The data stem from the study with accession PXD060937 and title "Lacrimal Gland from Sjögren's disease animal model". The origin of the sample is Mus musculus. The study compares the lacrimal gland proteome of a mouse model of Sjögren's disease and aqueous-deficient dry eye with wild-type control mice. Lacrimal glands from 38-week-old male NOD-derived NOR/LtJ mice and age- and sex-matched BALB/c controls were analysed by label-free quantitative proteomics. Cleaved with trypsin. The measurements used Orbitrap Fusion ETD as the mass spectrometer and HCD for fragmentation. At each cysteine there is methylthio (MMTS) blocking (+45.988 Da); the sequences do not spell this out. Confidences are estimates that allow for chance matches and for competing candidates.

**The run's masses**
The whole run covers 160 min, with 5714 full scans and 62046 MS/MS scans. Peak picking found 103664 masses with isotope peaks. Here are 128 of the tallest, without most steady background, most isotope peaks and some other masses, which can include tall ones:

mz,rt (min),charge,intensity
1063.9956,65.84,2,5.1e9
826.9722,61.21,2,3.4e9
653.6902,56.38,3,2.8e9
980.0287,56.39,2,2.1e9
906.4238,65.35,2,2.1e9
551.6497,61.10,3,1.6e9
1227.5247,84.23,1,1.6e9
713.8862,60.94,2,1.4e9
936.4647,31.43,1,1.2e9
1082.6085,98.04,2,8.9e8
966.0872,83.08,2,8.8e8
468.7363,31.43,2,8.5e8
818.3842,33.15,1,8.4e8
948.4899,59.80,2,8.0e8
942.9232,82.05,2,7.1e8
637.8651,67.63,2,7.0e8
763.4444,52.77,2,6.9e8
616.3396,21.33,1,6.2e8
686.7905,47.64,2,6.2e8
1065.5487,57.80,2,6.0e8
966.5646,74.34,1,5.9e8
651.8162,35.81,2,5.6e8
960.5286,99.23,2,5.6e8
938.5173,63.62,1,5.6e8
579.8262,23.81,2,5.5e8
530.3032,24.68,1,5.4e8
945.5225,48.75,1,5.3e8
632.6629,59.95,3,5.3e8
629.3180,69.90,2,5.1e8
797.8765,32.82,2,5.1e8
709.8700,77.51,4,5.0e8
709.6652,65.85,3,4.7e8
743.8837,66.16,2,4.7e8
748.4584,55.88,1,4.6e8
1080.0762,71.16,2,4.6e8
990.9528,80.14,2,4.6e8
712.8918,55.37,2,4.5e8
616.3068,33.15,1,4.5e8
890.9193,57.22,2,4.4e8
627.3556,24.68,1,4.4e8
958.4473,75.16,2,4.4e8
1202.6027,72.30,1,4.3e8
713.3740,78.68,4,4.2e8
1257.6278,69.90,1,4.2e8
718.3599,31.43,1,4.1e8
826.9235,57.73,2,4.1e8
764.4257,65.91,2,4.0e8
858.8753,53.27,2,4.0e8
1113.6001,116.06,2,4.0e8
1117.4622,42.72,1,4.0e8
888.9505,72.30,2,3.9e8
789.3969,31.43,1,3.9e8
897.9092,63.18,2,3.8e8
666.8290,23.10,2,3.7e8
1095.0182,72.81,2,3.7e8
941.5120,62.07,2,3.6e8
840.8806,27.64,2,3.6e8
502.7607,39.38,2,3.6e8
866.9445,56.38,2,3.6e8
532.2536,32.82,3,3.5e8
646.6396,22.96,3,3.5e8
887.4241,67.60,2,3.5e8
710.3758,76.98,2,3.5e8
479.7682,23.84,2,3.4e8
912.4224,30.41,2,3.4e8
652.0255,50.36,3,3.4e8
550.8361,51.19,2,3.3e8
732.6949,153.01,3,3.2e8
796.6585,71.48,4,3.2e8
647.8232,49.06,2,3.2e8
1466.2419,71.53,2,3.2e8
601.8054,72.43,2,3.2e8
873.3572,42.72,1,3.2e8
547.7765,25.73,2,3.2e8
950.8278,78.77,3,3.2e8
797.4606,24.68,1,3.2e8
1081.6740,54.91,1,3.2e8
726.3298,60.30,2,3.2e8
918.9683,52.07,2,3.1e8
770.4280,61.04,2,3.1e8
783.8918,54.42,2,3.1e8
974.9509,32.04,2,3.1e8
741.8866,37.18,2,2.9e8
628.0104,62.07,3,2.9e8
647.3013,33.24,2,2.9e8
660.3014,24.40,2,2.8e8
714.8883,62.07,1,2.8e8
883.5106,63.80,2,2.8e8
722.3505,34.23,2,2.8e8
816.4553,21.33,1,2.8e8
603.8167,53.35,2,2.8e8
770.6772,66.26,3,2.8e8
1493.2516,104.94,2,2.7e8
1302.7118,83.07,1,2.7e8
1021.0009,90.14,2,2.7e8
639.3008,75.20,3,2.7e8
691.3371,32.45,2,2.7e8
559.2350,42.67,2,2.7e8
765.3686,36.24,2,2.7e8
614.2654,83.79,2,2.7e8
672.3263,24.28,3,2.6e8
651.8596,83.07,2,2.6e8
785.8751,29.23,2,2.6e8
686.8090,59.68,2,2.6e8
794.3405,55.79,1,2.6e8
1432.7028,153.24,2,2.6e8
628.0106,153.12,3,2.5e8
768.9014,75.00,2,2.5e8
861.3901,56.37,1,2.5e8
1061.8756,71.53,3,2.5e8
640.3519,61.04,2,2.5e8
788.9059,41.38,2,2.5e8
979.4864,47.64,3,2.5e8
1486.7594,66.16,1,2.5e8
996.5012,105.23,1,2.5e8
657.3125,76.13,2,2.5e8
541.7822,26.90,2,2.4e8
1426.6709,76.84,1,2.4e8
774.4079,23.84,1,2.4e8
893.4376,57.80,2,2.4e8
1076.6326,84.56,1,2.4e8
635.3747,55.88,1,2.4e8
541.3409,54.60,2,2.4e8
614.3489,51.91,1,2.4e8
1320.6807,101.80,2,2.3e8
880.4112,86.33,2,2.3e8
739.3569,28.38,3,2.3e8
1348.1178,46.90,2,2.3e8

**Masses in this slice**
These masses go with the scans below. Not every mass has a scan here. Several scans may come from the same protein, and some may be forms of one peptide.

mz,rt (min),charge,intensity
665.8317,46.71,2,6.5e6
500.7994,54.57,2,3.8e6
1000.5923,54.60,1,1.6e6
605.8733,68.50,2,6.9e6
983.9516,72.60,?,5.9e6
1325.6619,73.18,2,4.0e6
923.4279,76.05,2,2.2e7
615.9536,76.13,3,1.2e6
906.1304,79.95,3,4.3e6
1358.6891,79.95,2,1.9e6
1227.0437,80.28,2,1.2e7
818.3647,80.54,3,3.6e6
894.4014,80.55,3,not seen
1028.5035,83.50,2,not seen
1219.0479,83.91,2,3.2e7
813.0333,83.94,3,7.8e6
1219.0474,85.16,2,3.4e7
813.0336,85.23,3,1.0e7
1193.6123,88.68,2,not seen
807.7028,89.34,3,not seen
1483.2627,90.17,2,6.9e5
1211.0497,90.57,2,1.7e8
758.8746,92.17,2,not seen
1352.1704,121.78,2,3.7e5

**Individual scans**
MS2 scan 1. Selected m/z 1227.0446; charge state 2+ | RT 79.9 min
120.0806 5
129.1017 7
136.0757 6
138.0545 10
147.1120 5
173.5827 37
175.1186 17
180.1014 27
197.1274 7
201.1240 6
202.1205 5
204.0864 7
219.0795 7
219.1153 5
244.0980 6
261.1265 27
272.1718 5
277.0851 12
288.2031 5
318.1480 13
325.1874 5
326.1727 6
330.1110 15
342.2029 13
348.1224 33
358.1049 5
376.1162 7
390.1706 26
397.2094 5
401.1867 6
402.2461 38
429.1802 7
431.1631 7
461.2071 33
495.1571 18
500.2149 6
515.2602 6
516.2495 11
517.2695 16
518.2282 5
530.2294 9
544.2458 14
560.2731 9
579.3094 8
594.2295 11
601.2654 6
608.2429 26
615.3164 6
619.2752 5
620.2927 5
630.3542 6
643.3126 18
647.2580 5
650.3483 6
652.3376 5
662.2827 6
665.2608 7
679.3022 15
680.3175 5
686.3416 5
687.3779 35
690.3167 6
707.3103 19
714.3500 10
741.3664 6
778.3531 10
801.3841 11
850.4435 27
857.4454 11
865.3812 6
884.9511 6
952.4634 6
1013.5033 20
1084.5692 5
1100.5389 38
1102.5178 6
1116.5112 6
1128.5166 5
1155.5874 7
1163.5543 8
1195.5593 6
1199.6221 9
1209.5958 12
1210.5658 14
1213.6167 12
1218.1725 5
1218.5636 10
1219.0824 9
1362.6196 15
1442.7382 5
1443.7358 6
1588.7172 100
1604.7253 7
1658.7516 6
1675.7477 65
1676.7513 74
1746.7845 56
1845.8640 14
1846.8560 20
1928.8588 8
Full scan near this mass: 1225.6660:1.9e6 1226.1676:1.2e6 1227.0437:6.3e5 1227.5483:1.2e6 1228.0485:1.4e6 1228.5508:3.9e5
Ranking:
1. IM[Oxidation]EAM[Oxidation]VASPECLSYYGLDNIR (99%)
Annotation:
136.0757 → imm Y
175.1186 → y1+
197.1274 → b2-CH4SO+
201.1240 → int. LS
219.0795 → int. AM[Oxidation]
261.1265 → b2+
277.0851 → int. M[Oxidation]E
288.2031 → y2+
318.1480 → int. AM[Oxidation]V
326.1727 → b3-CH4SO+
330.1110 → int. M[Oxidation]EA-H2O
348.1224 → int. M[Oxidation]EA
390.1706 → b3+
397.2094 → b4-CH4SO+
402.2461 → y3+
461.2071 → b4+
495.1571 → int. M[Oxidation]EAM[Oxidation]
517.2695 → y4+
544.2458 → b5-CH4SO+
608.2429 → b5+
630.3542 → y5+
643.3126 → b6-CH4SO+
687.3779 → y6+
707.3103 → b6+
714.3500 → b7-CH4SO+
778.3531 → b7+
801.3841 → b8-CH4SO+
850.4435 → y7+
865.3812 → b8+
1013.5033 → y8+
1100.5389 → y9+
1213.6167 → y10+
1362.6196 → y11+
1588.7172 → y13+
1675.7477 → y14+
1676.7513 → y14+ iso1
1746.7845 → y15+
1845.8640 → y16+
1846.8560 → y16+ iso1

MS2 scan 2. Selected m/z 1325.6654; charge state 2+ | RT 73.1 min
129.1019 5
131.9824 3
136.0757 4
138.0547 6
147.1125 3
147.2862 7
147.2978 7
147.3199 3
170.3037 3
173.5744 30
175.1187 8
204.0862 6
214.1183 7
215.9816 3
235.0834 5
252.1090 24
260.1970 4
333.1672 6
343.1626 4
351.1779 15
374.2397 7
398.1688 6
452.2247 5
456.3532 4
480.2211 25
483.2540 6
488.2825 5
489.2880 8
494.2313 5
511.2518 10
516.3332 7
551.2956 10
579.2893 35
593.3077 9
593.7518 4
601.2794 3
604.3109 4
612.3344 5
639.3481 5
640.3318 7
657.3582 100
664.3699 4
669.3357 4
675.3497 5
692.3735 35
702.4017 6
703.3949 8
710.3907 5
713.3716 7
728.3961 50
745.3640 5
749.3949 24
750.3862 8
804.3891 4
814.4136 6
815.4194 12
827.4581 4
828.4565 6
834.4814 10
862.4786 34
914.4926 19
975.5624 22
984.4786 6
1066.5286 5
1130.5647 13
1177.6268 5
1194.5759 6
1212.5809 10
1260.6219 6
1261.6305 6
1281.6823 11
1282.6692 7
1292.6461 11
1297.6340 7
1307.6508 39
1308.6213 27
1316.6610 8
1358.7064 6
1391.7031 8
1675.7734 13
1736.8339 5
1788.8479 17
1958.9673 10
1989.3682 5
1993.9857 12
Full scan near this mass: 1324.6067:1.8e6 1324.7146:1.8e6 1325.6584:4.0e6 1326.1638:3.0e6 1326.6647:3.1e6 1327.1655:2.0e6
Ranking:
1. HNVEVLGILSDDVETDSVAPGENLK (99%)
Annotation:
129.1019 → y1-H2O+
147.1125 → y1+
214.1183 → int. NV
235.0834 → b2-NH3+
252.1090 → b2+
260.1970 → y2+
333.1672 → b3-H2O+
343.1626 → int. NVE
351.1779 → b3+
374.2397 → y3+
398.1688 → int. PGEN
452.2247 → a4+
480.2211 → b4+
511.2518 → int. PGENL
551.2956 → a5+
579.2893 → b5+
639.3481 → y6-H2O+
640.3318 → y6-NH3+
657.3582 → y6+
675.3497 → b6-NH3+
692.3735 → b6+
710.3907 → y7-H2O+
728.3961 → y7+
749.3949 → b7+
827.4581 → y8+
834.4814 → a8+
862.4786 → b8+
914.4926 → y9+
975.5624 → b9+
1130.5647 → y11+
1177.6268 → b11+
1292.6461 → b12+
1316.6610 → p-H2O++
1391.7031 → b13+
1675.7734 → y16+
1736.8339 → b16+
1788.8479 → y17+
1958.9673 → y19+
1993.9857 → b19+

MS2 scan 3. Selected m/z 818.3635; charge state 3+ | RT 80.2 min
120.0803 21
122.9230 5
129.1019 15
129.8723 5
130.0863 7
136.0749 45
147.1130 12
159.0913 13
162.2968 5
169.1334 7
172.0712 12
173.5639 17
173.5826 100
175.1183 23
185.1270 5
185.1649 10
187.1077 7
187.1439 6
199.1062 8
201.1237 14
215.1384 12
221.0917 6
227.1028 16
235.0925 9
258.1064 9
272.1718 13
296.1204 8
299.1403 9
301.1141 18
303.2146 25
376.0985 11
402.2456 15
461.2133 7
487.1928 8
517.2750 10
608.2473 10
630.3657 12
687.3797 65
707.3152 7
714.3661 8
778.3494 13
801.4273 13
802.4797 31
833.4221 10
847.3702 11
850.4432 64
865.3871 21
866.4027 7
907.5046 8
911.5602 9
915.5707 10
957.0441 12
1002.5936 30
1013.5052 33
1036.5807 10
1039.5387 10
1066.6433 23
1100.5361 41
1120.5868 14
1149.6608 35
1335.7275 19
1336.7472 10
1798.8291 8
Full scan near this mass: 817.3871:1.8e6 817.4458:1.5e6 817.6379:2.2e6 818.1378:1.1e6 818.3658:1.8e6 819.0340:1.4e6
The same neutral mass as scan 1, at another charge and at about the same time. The peaks in common include that scan's y1+, y3+, y4+, y5+, y6+, y7+, y8+ and y9+.
Ranking:
1. IM[Oxidation]EAM[Oxidation]VASPECLSYYGLDNIR (99%)
Annotation:
136.0749 → imm Y
175.1183 → y1+
376.0985 → int. PEC
402.2456 → y3+
461.2133 → b4+
517.2750 → y4+
608.2473 → b5+
630.3657 → y5+
687.3797 → y6+
707.3152 → b6+
778.3494 → b7+
833.4221 → y7-NH3+
847.3702 → b8-H2O+
850.4432 → y7+
865.3871 → b8+
1013.5052 → y8+
1100.5361 → y9+

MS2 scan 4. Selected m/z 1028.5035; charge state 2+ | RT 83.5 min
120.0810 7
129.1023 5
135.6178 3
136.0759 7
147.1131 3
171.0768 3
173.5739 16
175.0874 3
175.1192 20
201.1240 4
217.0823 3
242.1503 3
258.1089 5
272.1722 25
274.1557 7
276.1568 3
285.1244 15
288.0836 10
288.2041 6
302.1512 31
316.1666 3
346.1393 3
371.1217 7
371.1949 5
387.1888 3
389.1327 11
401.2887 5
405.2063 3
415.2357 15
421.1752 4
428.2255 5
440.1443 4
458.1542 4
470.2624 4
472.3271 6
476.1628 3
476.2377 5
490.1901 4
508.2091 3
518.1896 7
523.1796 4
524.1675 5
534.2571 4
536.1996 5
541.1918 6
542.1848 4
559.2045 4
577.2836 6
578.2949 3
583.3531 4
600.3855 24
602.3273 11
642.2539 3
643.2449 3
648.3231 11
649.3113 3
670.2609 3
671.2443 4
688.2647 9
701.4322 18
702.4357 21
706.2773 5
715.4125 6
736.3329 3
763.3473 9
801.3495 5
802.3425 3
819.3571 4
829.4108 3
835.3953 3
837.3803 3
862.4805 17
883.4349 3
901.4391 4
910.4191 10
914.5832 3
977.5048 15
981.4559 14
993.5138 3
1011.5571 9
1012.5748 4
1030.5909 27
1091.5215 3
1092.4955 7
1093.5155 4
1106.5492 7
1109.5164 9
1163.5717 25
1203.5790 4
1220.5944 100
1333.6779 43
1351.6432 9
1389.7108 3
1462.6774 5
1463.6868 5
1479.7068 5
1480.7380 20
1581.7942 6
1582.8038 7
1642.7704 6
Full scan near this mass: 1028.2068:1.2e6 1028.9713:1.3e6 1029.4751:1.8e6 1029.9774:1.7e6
Ranking:
1. VW[Oxidation]LYQELQAFNATAEEK (40%)
Annotation:
120.0810 → imm F
129.1023 → y1-H2O+
136.0759 → imm Y
147.1131 → y1+
274.1557 → a2+
276.1568 → y2+
302.1512 → b2+
387.1888 → y3-H2O+
415.2357 → b3+
476.2377 → y4+
577.2836 → y5+
578.2949 → b4+
648.3231 → y6+
835.3953 → b6+

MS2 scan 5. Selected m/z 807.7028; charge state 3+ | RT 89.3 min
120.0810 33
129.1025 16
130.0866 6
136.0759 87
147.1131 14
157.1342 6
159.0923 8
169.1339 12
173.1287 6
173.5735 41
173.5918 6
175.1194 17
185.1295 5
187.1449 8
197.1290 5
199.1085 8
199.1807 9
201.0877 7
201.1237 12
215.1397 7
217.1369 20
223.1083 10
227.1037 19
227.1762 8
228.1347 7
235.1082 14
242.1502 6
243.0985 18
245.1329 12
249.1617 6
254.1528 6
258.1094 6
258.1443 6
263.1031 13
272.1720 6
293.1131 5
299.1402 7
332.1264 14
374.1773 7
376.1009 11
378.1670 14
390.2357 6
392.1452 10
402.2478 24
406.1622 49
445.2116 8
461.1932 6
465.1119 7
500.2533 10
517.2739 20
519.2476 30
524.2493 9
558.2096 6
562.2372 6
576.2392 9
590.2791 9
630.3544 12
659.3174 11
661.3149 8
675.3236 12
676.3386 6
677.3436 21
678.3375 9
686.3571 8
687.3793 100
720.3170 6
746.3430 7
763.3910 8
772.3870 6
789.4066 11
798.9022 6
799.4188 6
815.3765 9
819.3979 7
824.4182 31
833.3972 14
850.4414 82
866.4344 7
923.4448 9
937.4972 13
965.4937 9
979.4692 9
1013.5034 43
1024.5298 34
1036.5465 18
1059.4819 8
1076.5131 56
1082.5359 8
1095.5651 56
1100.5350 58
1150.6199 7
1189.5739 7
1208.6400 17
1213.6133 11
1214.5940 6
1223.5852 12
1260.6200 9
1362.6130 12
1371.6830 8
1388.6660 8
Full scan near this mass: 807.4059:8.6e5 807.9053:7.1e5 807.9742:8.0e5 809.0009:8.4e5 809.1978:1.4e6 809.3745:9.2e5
Compared with scan 3, the neutral mass is about 31.98 Da lighter. Shared peaks include that scan's y1+, y3+, y4+, y5+, y6+, y7+, y8+ and y9+. Moved by the same mass: scan 3's b6+ to 675.3236, b8+ to 833.3972.
Ranking:
1. IMEAMVASPECLSYYGLDNIR (99%)
Annotation:
136.0759 → imm Y
175.1194 → y1+
217.1369 → a2+
245.1329 → b2+
258.1443 → int. VAS
332.1264 → int. MEA
374.1773 → b3+
376.1009 → int. PEC
402.2478 → y3+
445.2116 → b4+
500.2533 → y4-NH3+
517.2739 → y4+
630.3544 → y5+
675.3236 → b6+
687.3793 → y6+
746.3430 → b7+
815.3765 → b8-H2O+
833.3972 → b8+
850.4414 → y7+
923.4448 → y16++
1013.5034 → y8+
1059.4819 → b10+
1082.5359 → y9-H2O+
1100.5350 → y9+
1213.6133 → y10+
1362.6130 → y11+

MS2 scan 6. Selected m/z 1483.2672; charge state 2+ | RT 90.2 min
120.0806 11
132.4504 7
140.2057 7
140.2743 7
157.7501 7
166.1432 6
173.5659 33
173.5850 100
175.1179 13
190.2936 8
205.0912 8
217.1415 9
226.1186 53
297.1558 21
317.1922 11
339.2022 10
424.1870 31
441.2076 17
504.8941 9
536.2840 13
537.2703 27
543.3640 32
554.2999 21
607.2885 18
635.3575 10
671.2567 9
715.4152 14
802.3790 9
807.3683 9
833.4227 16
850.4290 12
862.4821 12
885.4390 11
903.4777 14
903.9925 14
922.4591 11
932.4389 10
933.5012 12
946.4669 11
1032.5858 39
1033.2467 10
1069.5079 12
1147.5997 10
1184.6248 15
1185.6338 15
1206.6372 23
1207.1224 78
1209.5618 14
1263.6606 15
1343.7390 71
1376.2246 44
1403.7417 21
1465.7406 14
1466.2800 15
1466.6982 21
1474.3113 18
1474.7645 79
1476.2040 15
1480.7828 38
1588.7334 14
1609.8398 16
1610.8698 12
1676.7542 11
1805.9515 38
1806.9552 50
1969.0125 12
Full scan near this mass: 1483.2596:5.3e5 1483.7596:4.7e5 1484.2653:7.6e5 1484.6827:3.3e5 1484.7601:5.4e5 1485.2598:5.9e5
Ranking:
1. QSPQLPQAFYPVEHPVDVAFGDILAAR (99%)
Annotation:
120.0806 → imm F
175.1179 → y1+
226.1186 → int. PQ
297.1558 → int. PQA
317.1922 → y3+
339.2022 → int. PQL
424.1870 → b4-NH3+
441.2076 → b4+
536.2840 → b5-H2O+
537.2703 → b5-NH3+
543.3640 → y5+
554.2999 → b5+
607.2885 → int. PQAFY
715.4152 → y7+
833.4227 → b8-NH3+
850.4290 → b8+
862.4821 → y8+
903.4777 → y17++
933.5012 → y9+
1032.5858 → y10+
1147.5997 → y11+
1206.6372 → y22++
1343.7390 → y13+
1474.7645 → p-NH3++
1480.7828 → y14+
1609.8398 → y15+
1805.9515 → y17+
1806.9552 → y17+ iso1
1969.0125 → y18+

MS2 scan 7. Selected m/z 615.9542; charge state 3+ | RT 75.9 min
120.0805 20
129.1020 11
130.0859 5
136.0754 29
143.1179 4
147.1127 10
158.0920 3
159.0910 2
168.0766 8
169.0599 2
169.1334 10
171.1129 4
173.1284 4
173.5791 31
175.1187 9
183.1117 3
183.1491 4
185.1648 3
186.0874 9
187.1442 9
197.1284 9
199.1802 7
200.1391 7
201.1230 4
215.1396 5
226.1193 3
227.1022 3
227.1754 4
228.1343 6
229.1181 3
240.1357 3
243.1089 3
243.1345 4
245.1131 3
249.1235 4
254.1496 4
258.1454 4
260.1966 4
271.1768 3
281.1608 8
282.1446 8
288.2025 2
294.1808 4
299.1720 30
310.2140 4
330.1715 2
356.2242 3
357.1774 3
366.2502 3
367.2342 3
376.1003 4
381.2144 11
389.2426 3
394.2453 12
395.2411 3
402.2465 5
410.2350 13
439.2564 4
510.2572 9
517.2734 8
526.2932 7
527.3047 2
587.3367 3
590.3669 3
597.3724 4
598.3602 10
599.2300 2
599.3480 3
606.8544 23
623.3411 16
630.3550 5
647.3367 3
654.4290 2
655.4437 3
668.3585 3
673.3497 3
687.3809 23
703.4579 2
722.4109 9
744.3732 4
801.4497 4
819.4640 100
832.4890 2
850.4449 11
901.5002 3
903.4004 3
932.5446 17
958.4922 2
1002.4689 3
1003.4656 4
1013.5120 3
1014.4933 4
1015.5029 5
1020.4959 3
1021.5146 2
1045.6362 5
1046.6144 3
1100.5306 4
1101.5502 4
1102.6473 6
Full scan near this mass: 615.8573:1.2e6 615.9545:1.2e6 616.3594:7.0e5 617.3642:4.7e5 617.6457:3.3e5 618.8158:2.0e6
Relative to scan 5, the neutral mass is about 575.25 Da lighter. Shared peaks include scan 5's y1+, y3+, y4+, y5+, y6+, y7+, y8+ and y9+. Moved by the same mass: that scan's b8+ to 258.1454 (b3+ here).
Ranking:
1. VASPECLSYYGLDNIR (99%)
Annotation:
136.0754 → imm Y
143.1179 → a2+
158.0920 → y1-NH3+
171.1129 → b2+
175.1187 → y1+
240.1357 → b3-H2O+
258.1454 → b3+
271.1768 → y2-NH3+
288.2025 → y2+
402.2465 → y3+
517.2734 → y4+
630.3550 → y5+
687.3809 → y6+
850.4449 → y7+
1013.5120 → y8+
1100.5306 → y9+

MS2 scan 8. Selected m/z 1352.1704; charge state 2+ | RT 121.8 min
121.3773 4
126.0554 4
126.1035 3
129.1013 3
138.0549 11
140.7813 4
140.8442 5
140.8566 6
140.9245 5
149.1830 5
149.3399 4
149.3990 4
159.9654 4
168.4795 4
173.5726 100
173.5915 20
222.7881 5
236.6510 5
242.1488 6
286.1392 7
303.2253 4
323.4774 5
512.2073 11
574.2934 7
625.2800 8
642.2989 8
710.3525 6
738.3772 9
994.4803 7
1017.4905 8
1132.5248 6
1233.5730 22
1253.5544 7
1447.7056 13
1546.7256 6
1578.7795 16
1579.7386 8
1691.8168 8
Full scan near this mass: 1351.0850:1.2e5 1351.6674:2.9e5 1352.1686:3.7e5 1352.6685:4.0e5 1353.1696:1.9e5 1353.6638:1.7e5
Ranking:
1. QDIGDILQQIMTITDQSLDEAQAR as its M+1 isotope (90%)
Annotation:
286.1392 → int. DIG
512.2073 → b5-NH3+
574.2934 → y5+
625.2800 → b6-NH3+
642.2989 → b6+
738.3772 → b7-NH3+
994.4803 → b9-NH3+
1017.4905 → y9+
1132.5248 → y10+
1233.5730 → y11+
1447.7056 → y13+
1691.8168 → y15+

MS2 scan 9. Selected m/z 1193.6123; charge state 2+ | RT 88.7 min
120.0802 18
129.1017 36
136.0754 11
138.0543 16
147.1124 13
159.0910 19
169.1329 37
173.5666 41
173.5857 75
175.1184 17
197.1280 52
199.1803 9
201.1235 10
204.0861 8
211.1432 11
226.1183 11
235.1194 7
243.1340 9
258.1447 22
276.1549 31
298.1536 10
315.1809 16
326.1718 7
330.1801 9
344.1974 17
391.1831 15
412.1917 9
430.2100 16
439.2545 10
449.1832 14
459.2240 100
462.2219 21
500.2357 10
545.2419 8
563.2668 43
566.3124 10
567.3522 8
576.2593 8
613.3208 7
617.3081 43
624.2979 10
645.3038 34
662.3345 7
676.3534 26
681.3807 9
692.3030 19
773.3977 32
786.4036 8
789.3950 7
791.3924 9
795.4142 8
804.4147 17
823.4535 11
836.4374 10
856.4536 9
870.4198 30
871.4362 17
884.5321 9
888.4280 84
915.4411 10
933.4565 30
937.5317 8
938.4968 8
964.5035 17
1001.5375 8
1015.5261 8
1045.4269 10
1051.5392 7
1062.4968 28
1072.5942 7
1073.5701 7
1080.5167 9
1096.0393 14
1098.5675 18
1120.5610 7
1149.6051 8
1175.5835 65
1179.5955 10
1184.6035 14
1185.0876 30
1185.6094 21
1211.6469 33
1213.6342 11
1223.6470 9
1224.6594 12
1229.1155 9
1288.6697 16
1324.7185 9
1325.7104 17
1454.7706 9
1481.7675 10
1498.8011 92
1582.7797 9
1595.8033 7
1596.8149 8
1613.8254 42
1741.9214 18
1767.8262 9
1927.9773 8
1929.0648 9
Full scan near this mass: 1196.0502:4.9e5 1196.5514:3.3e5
Ranking:
1. PVFDWKDPLILEEQLTADEK (99%)
Annotation:
120.0802 → imm F
129.1017 → y1-H2O+
147.1124 → y1+
159.0910 → imm W
169.1329 → a2+
197.1280 → b2+
211.1432 → int. PL
243.1340 → int. LE
258.1447 → y2-H2O+
276.1549 → y2+
315.1809 → int. WK
326.1718 → int. DPL
344.1974 → b3+
391.1831 → y3+
430.2100 → int. DWK
439.2545 → int. DPLI
449.1832 → int. FDW
459.2240 → b4+
462.2219 → y4+
500.2357 → int. LEEQ
563.2668 → y5+
617.3081 → a5+
645.3038 → b5+
676.3534 → y6+
773.3977 → b6+
786.4036 → y7-H2O+
804.4147 → y7+
870.4198 → b7-H2O+
888.4280 → b7+
915.4411 → y8-H2O+
933.4565 → y8+
964.5035 → y16++
1062.4968 → y9+
1098.5675 → b9+
1120.5610 → b19++
1175.5835 → y10+
1184.6035 → p-H2O++
1185.0876 → p-NH3++
1211.6469 → b10+
1288.6697 → y11+
1324.7185 → b11+
1481.7675 → y13-NH3+
1498.8011 → y13+
1595.8033 → y14-H2O+
1596.8149 → y14-NH3+
1613.8254 → y14+
1741.9214 → y15+

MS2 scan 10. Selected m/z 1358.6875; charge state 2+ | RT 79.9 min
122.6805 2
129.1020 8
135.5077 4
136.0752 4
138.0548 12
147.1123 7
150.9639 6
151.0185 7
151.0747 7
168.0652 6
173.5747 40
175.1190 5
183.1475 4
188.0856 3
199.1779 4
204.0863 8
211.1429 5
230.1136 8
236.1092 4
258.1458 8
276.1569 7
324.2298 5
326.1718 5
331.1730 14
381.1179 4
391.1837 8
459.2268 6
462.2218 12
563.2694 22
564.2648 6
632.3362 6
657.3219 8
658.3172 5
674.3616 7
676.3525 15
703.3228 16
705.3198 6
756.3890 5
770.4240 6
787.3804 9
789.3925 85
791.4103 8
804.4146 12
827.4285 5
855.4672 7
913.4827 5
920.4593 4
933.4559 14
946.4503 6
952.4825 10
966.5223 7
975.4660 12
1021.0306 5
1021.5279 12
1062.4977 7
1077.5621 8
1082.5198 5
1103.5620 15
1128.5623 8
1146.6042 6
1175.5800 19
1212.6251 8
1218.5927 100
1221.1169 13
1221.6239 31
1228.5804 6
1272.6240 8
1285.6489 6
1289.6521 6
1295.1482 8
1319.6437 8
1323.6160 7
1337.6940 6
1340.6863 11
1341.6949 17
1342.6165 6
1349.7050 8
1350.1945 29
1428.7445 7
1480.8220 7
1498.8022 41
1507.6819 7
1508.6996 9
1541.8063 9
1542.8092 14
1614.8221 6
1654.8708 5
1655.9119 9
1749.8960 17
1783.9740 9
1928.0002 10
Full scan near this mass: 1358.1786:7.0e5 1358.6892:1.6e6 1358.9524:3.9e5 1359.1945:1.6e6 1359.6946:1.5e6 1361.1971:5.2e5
Compared with scan 9, the neutral mass is about 330.15 Da heavier. The peaks in common include scan 9's y4+, y5+, y6+, y7+, y8+, y9+, y10+ and y13+. Shifted by that mass: scan 9's b3+ to 674.3616 (b6+ here), b4+ to 789.3925 (b7+ here), b5+ to 975.4660 (b8+ here), b6+ to 1103.5620 (b9+ here), b7+ to 1218.5927 (b10+ here).
Ranking:
1. SSRPVFDWKDPLILEEQLTADEK (99%)
Annotation:
129.1020 → y1-H2O+
147.1123 → y1+
183.1475 → int. PL-CO
211.1429 → int. PL
258.1458 → y2-H2O+
276.1569 → y2+
324.2298 → int. PLI
326.1718 → int. DPL
331.1730 → b3+
391.1837 → y3+
459.2268 → int. PVFD
462.2218 → y4+
563.2694 → y5+
658.3172 → b11++
674.3616 → b6+
676.3525 → y6+
787.3804 → y7-NH3+
789.3925 → b7+
804.4146 → y7+
933.4559 → y8+
975.4660 → b8+
1021.0306 → b17++
1021.5279 → b17++ iso1
1062.4977 → y9+
1077.5621 → b18++
1103.5620 → b9+
1175.5800 → y10+
1212.6251 → b21-NH3++
1218.5927 → b10+
1221.1169 → b21++
1221.6239 → b21++ iso1
1285.6489 → b22++
1349.7050 → p-H2O++
1350.1945 → p-NH3++
1428.7445 → b12+
1498.8022 → y13+
1541.8063 → b13+
1542.8092 → b13+ iso1
1654.8708 → b14+
1928.0002 → y16+

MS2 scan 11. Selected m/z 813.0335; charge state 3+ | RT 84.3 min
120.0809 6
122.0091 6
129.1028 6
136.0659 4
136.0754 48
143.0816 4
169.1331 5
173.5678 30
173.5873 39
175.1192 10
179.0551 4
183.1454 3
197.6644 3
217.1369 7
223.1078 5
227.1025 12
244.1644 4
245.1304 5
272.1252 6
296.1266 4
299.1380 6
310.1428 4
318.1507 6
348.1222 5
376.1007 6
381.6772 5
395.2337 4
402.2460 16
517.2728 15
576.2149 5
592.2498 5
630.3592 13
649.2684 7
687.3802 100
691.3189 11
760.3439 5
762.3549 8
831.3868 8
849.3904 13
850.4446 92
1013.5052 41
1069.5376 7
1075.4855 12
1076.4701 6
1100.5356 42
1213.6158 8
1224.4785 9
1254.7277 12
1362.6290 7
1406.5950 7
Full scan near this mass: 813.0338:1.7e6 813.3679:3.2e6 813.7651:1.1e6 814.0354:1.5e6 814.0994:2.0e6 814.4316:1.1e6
Against scan 3, the neutral mass is about 15.99 Da lighter. Shared peaks include that scan's y1+, y3+, y4+, y5+, y6+, y7+, y8+ and y9+. Shifted by that mass: scan 3's b5+ to 592.2498, b6+ to 691.3189, b7+ to 762.3549, b8+ to 849.3904.
Ranking:
1. IMEAM[Oxidation]VASPECLSYYGLDNIR (90%)
2. IM[Oxidation]EAMVASPECLSYYGLDNIR (10%)
Annotation for the leading candidate:
136.0754 → imm Y
175.1192 → y1+
217.1369 → a2+
227.1025 → int. PE
245.1304 → b2+
318.1507 → int. AM[Oxidation]V
348.1222 → int. EAM[Oxidation]
376.1007 → int. PEC
402.2460 → y3+
517.2728 → y4+
576.2149 → int. PECLS
592.2498 → b5+
630.3592 → y5+
687.3802 → y6+
691.3189 → b6+
762.3549 → b7+
831.3868 → b8-H2O+
849.3904 → b8+
850.4446 → y7+
1013.5052 → y8+
1075.4855 → b10+
1100.5356 → y9+
1213.6158 → y10+
1224.4785 → b11+
1362.6290 → y11+
1406.5950 → b13-H2O+

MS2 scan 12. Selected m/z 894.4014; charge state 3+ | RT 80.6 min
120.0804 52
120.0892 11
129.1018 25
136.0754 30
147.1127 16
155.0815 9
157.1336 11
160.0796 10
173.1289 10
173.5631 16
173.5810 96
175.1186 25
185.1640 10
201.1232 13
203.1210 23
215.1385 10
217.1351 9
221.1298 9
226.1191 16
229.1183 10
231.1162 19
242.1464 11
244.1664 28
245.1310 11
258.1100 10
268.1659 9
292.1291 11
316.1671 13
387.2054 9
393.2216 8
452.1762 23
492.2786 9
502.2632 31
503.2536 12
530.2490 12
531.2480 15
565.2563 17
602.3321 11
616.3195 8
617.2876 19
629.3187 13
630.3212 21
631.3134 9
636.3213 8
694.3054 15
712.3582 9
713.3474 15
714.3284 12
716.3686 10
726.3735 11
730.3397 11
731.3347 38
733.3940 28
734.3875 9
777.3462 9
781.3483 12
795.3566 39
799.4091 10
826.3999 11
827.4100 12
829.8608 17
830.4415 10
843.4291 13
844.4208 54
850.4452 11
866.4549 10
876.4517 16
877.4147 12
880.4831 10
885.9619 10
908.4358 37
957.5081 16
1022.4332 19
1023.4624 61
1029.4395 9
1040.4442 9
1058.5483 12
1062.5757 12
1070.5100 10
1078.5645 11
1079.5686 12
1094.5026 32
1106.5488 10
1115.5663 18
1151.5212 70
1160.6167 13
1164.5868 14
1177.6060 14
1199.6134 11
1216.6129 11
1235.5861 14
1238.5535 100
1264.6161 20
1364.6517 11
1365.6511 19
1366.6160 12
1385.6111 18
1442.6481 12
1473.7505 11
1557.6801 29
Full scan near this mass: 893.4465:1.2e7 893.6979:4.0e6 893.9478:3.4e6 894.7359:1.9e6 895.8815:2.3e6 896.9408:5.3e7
Ranking:
1. SHTGEKPFGCAHCGKAFADRSNLR (35%)
Annotation:
120.0804 → imm F
175.1186 → y1+
1160.6167 → y10-NH3+
1365.6511 → y12-H2O+
1366.6160 → y12-NH3+

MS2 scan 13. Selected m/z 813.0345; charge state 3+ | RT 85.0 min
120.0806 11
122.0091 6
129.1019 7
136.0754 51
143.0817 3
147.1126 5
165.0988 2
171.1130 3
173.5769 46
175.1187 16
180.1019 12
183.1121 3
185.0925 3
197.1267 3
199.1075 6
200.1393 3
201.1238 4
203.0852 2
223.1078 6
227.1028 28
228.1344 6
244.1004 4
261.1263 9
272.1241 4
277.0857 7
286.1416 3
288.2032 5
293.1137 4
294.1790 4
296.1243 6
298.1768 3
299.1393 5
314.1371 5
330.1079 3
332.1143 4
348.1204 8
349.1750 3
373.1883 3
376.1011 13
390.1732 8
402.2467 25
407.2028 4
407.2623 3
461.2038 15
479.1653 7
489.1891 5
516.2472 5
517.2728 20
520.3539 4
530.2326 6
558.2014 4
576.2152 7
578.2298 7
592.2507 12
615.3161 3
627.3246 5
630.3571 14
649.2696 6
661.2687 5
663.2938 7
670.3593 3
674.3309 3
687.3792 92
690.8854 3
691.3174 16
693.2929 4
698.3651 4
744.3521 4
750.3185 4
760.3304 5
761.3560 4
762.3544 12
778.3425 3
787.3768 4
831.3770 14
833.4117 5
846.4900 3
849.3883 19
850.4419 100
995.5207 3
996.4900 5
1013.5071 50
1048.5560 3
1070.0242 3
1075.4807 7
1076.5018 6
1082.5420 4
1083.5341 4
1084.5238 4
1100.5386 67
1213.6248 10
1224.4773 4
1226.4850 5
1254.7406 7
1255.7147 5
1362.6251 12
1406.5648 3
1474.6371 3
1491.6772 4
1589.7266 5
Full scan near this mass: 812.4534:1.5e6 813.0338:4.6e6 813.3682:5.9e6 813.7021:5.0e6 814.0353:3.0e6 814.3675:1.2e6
Same precursor as scan 11. A modification may sit on another residue here, which would move the fragments between the two sites. Recurring here: that scan's y4+, y5+, y6+, y7+, y8+, y9+, y10+ and y11+.
Ranking:
1. IM[Oxidation]EAMVASPECLSYYGLDNIR (99%)
Annotation:
136.0754 → imm Y
171.1130 → int. VA
175.1187 → y1+
183.1121 → int. LS-H2O
185.0925 → int. SP
197.1267 → b2-CH4SO+
199.1075 → int. PE-CO
200.1393 → int. NI-CO
201.1238 → int. LS
203.0852 → int. AM
227.1028 → int. PE
228.1344 → int. NI
261.1263 → b2+
277.0857 → int. M[Oxidation]E
286.1416 → int. GLD
288.2032 → y2+
296.1243 → int. SPE-H2O
314.1371 → int. SPE
348.1204 → int. M[Oxidation]EA
373.1883 → int. AMVA
376.1011 → int. PEC
390.1732 → b3+
402.2467 → y3+
461.2038 → b4+
479.1653 → int. M[Oxidation]EAM
517.2728 → y4+
576.2152 → int. PECLS
592.2507 → b5+
630.3571 → y5+
670.3593 → y6-NH3+
687.3792 → y6+
691.3174 → b6+
762.3544 → b7+
831.3770 → b8-H2O+
833.4117 → y7-NH3+
849.3883 → b8+
850.4419 → y7+
996.4900 → y8-NH3+
1013.5071 → y8+
1075.4807 → b10+
1100.5386 → y9+
1213.6248 → y10+
1224.4773 → b11+
1362.6251 → y11+
1474.6371 → y12-NH3+
1491.6772 → y12+

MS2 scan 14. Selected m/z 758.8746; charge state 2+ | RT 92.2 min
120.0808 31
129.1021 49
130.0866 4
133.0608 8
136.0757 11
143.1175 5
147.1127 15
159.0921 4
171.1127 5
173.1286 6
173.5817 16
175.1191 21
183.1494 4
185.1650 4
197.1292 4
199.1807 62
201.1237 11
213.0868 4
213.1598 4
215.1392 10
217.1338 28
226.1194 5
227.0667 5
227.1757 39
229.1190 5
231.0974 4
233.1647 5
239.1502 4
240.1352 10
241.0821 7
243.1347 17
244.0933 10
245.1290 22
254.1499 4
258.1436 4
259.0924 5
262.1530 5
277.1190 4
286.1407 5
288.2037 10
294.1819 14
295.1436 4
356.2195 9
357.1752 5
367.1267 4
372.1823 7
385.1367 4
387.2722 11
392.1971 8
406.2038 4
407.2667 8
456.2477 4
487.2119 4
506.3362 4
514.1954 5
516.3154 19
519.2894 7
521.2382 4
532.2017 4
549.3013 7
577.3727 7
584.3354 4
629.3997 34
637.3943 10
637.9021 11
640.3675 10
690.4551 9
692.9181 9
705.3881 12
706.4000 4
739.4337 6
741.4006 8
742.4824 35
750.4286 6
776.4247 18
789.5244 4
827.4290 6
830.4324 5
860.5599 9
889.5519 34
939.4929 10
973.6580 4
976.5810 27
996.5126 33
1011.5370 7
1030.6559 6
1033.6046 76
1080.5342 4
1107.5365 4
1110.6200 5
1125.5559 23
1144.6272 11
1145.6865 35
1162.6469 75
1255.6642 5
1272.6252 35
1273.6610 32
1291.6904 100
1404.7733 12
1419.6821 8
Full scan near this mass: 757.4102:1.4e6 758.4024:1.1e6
Ranking:
1. PFFEGYASVLSGSR (99%)
Annotation:
120.0808 → imm F
136.0757 → imm Y
175.1191 → y1+
217.1338 → a2+
240.1352 → int. ASV-H2O
245.1290 → b2+
258.1436 → int. ASV
262.1530 → y2+
392.1971 → b3+
406.2038 → y4+
519.2894 → y5+
521.2382 → b4+
705.3881 → y7+
776.4247 → y8+
939.4929 → y9+
996.5126 → y10+
1107.5365 → y11-H2O+
1125.5559 → y11+
1272.6252 → y12+
1419.6821 → y13+

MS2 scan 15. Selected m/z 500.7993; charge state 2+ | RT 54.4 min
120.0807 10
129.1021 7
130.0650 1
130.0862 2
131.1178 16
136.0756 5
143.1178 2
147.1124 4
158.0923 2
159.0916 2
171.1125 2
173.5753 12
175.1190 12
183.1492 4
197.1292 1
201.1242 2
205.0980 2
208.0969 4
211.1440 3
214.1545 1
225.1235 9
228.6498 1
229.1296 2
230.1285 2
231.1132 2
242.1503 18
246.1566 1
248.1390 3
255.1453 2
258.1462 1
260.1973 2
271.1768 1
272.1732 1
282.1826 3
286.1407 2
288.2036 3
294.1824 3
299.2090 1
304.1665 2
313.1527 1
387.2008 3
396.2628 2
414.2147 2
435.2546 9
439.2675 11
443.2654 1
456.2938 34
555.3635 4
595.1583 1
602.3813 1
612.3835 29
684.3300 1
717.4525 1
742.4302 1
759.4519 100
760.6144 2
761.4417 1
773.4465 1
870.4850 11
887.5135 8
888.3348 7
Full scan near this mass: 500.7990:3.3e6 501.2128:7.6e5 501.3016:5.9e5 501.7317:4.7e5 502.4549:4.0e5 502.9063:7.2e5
Ranking:
1. IQFGVPLAR (99%)
Annotation:
120.0807 → imm F
158.0923 → y1-NH3+
175.1190 → y1+
183.1492 → int. PL-CO
197.1292 → int. VP
205.0980 → int. FG
211.1440 → int. PL
214.1545 → a2+
225.1235 → b2-NH3+
228.6498 → y4++
229.1296 → y2-NH3+
242.1503 → b2+
246.1566 → y2+
282.1826 → int. PLA
304.1665 → int. FGV
439.2675 → y4-NH3+
456.2938 → y4+
555.3635 → y5+
612.3835 → y6+
742.4302 → y7-NH3+
759.4519 → y7+
870.4850 → y8-NH3+
887.5135 → y8+

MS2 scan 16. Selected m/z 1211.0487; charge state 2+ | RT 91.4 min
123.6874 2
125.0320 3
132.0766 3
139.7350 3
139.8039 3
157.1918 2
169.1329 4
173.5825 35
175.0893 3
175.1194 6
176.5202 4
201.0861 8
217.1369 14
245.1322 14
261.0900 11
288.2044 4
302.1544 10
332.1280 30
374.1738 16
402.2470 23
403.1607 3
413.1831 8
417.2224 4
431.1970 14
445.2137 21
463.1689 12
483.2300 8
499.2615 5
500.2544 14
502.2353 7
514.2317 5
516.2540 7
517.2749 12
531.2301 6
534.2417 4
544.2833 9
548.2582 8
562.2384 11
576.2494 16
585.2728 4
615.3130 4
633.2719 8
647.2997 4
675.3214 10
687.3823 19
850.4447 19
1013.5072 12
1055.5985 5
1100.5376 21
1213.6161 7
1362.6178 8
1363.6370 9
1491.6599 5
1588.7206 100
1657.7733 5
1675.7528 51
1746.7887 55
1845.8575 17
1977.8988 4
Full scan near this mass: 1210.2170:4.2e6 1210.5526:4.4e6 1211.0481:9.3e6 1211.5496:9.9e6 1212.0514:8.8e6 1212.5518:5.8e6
The same neutral mass as scan 5, at another charge, but 2 min later. Recurring here: scan 5's y3+, y4+, y6+, y7+, y8+, y9+, y10+ and y11+.
Ranking:
1. IMEAMVASPECLSYYGLDNIR (99%)
Annotation:
175.1194 → y1+
201.0861 → int. EA
217.1369 → a2+
245.1322 → b2+
261.0900 → int. ME
288.2044 → y2+
302.1544 → int. AMV
332.1280 → int. MEA
374.1738 → b3+
402.2470 → y3+
431.1970 → int. EAMV
445.2137 → b4+
463.1689 → int. MEAM
499.2615 → y4-H2O+
500.2544 → y4-NH3+
517.2749 → y4+
548.2582 → a5+
576.2494 → b5+
675.3214 → b6+
687.3823 → y6+
850.4447 → y7+
1013.5072 → y8+
1100.5376 → y9+
1213.6161 → y10+
1362.6178 → y11+
1491.6599 → y12+
1588.7206 → y13+
1675.7528 → y14+
1746.7887 → y15+
1845.8575 → y16+

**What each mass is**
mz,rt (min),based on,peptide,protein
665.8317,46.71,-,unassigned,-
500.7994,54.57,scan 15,IQFGVPLAR,Gcdh
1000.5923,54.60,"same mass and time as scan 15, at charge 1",IQFGVPLAR,Gcdh
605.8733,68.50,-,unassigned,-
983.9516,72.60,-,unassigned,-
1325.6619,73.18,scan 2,HNVEVLGILSDDVETDSVAPGENLK,Gspt1
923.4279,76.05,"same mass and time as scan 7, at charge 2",VASPECLSYYGLDNIR,Scgb2b20
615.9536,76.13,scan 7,VASPECLSYYGLDNIR,Scgb2b20
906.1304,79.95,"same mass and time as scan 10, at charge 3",SSRPVFDWKDPLILEEQLTADEK,Gcdh
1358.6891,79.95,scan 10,SSRPVFDWKDPLILEEQLTADEK,Gcdh
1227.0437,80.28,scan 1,IM[Oxidation]EAM[Oxidation]VASPECLSYYGLDNIR,Scgb2b20
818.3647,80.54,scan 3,IM[Oxidation]EAM[Oxidation]VASPECLSYYGLDNIR,Scgb2b20
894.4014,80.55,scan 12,SHTGEKPFGCAHCGKAFADRSNLR (only a guess),-
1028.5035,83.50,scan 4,VW[Oxidation]LYQELQAFNATAEEK (only a guess),"Scgb2b20, if the peptide is right"
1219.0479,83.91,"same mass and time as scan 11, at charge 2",IMEAM[Oxidation]VASPECLSYYGLDNIR (site uncertain),Scgb2b20
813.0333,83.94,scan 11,IMEAM[Oxidation]VASPECLSYYGLDNIR (site uncertain),Scgb2b20
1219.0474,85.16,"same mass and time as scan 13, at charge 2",IM[Oxidation]EAMVASPECLSYYGLDNIR,Scgb2b20
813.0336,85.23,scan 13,IM[Oxidation]EAMVASPECLSYYGLDNIR,Scgb2b20
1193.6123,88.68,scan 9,PVFDWKDPLILEEQLTADEK,Gcdh
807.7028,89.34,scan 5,IMEAMVASPECLSYYGLDNIR,Scgb2b20
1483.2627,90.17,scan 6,QSPQLPQAFYPVEHPVDVAFGDILAAR,Pam
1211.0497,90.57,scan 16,IMEAMVASPECLSYYGLDNIR,Scgb2b20
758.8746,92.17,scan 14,PFFEGYASVLSGSR,Scgb2b20
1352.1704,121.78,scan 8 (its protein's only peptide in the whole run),QDIGDILQQIMTITDQSLDEAQAR as its M+1 isotope,Pbx1 (rests on one peptide)

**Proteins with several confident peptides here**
- Scans 1, 3, 5, 7, 11, 13, 14 and 16: 3 peptides of Secretoglobin family 2B member 20 (Scgb2b20, Q9JI02). These scans cover residues 26-39 and 80-100 of its 112 residues. Scan 4 may belong here too.
- Scans 9, 10 and 15: 3 peptides of Glutaryl-CoA dehydrogenase, mitochondrial (Gcdh, Q60759). These scans cover residues 43-65 and 320-328 of its 438 residues.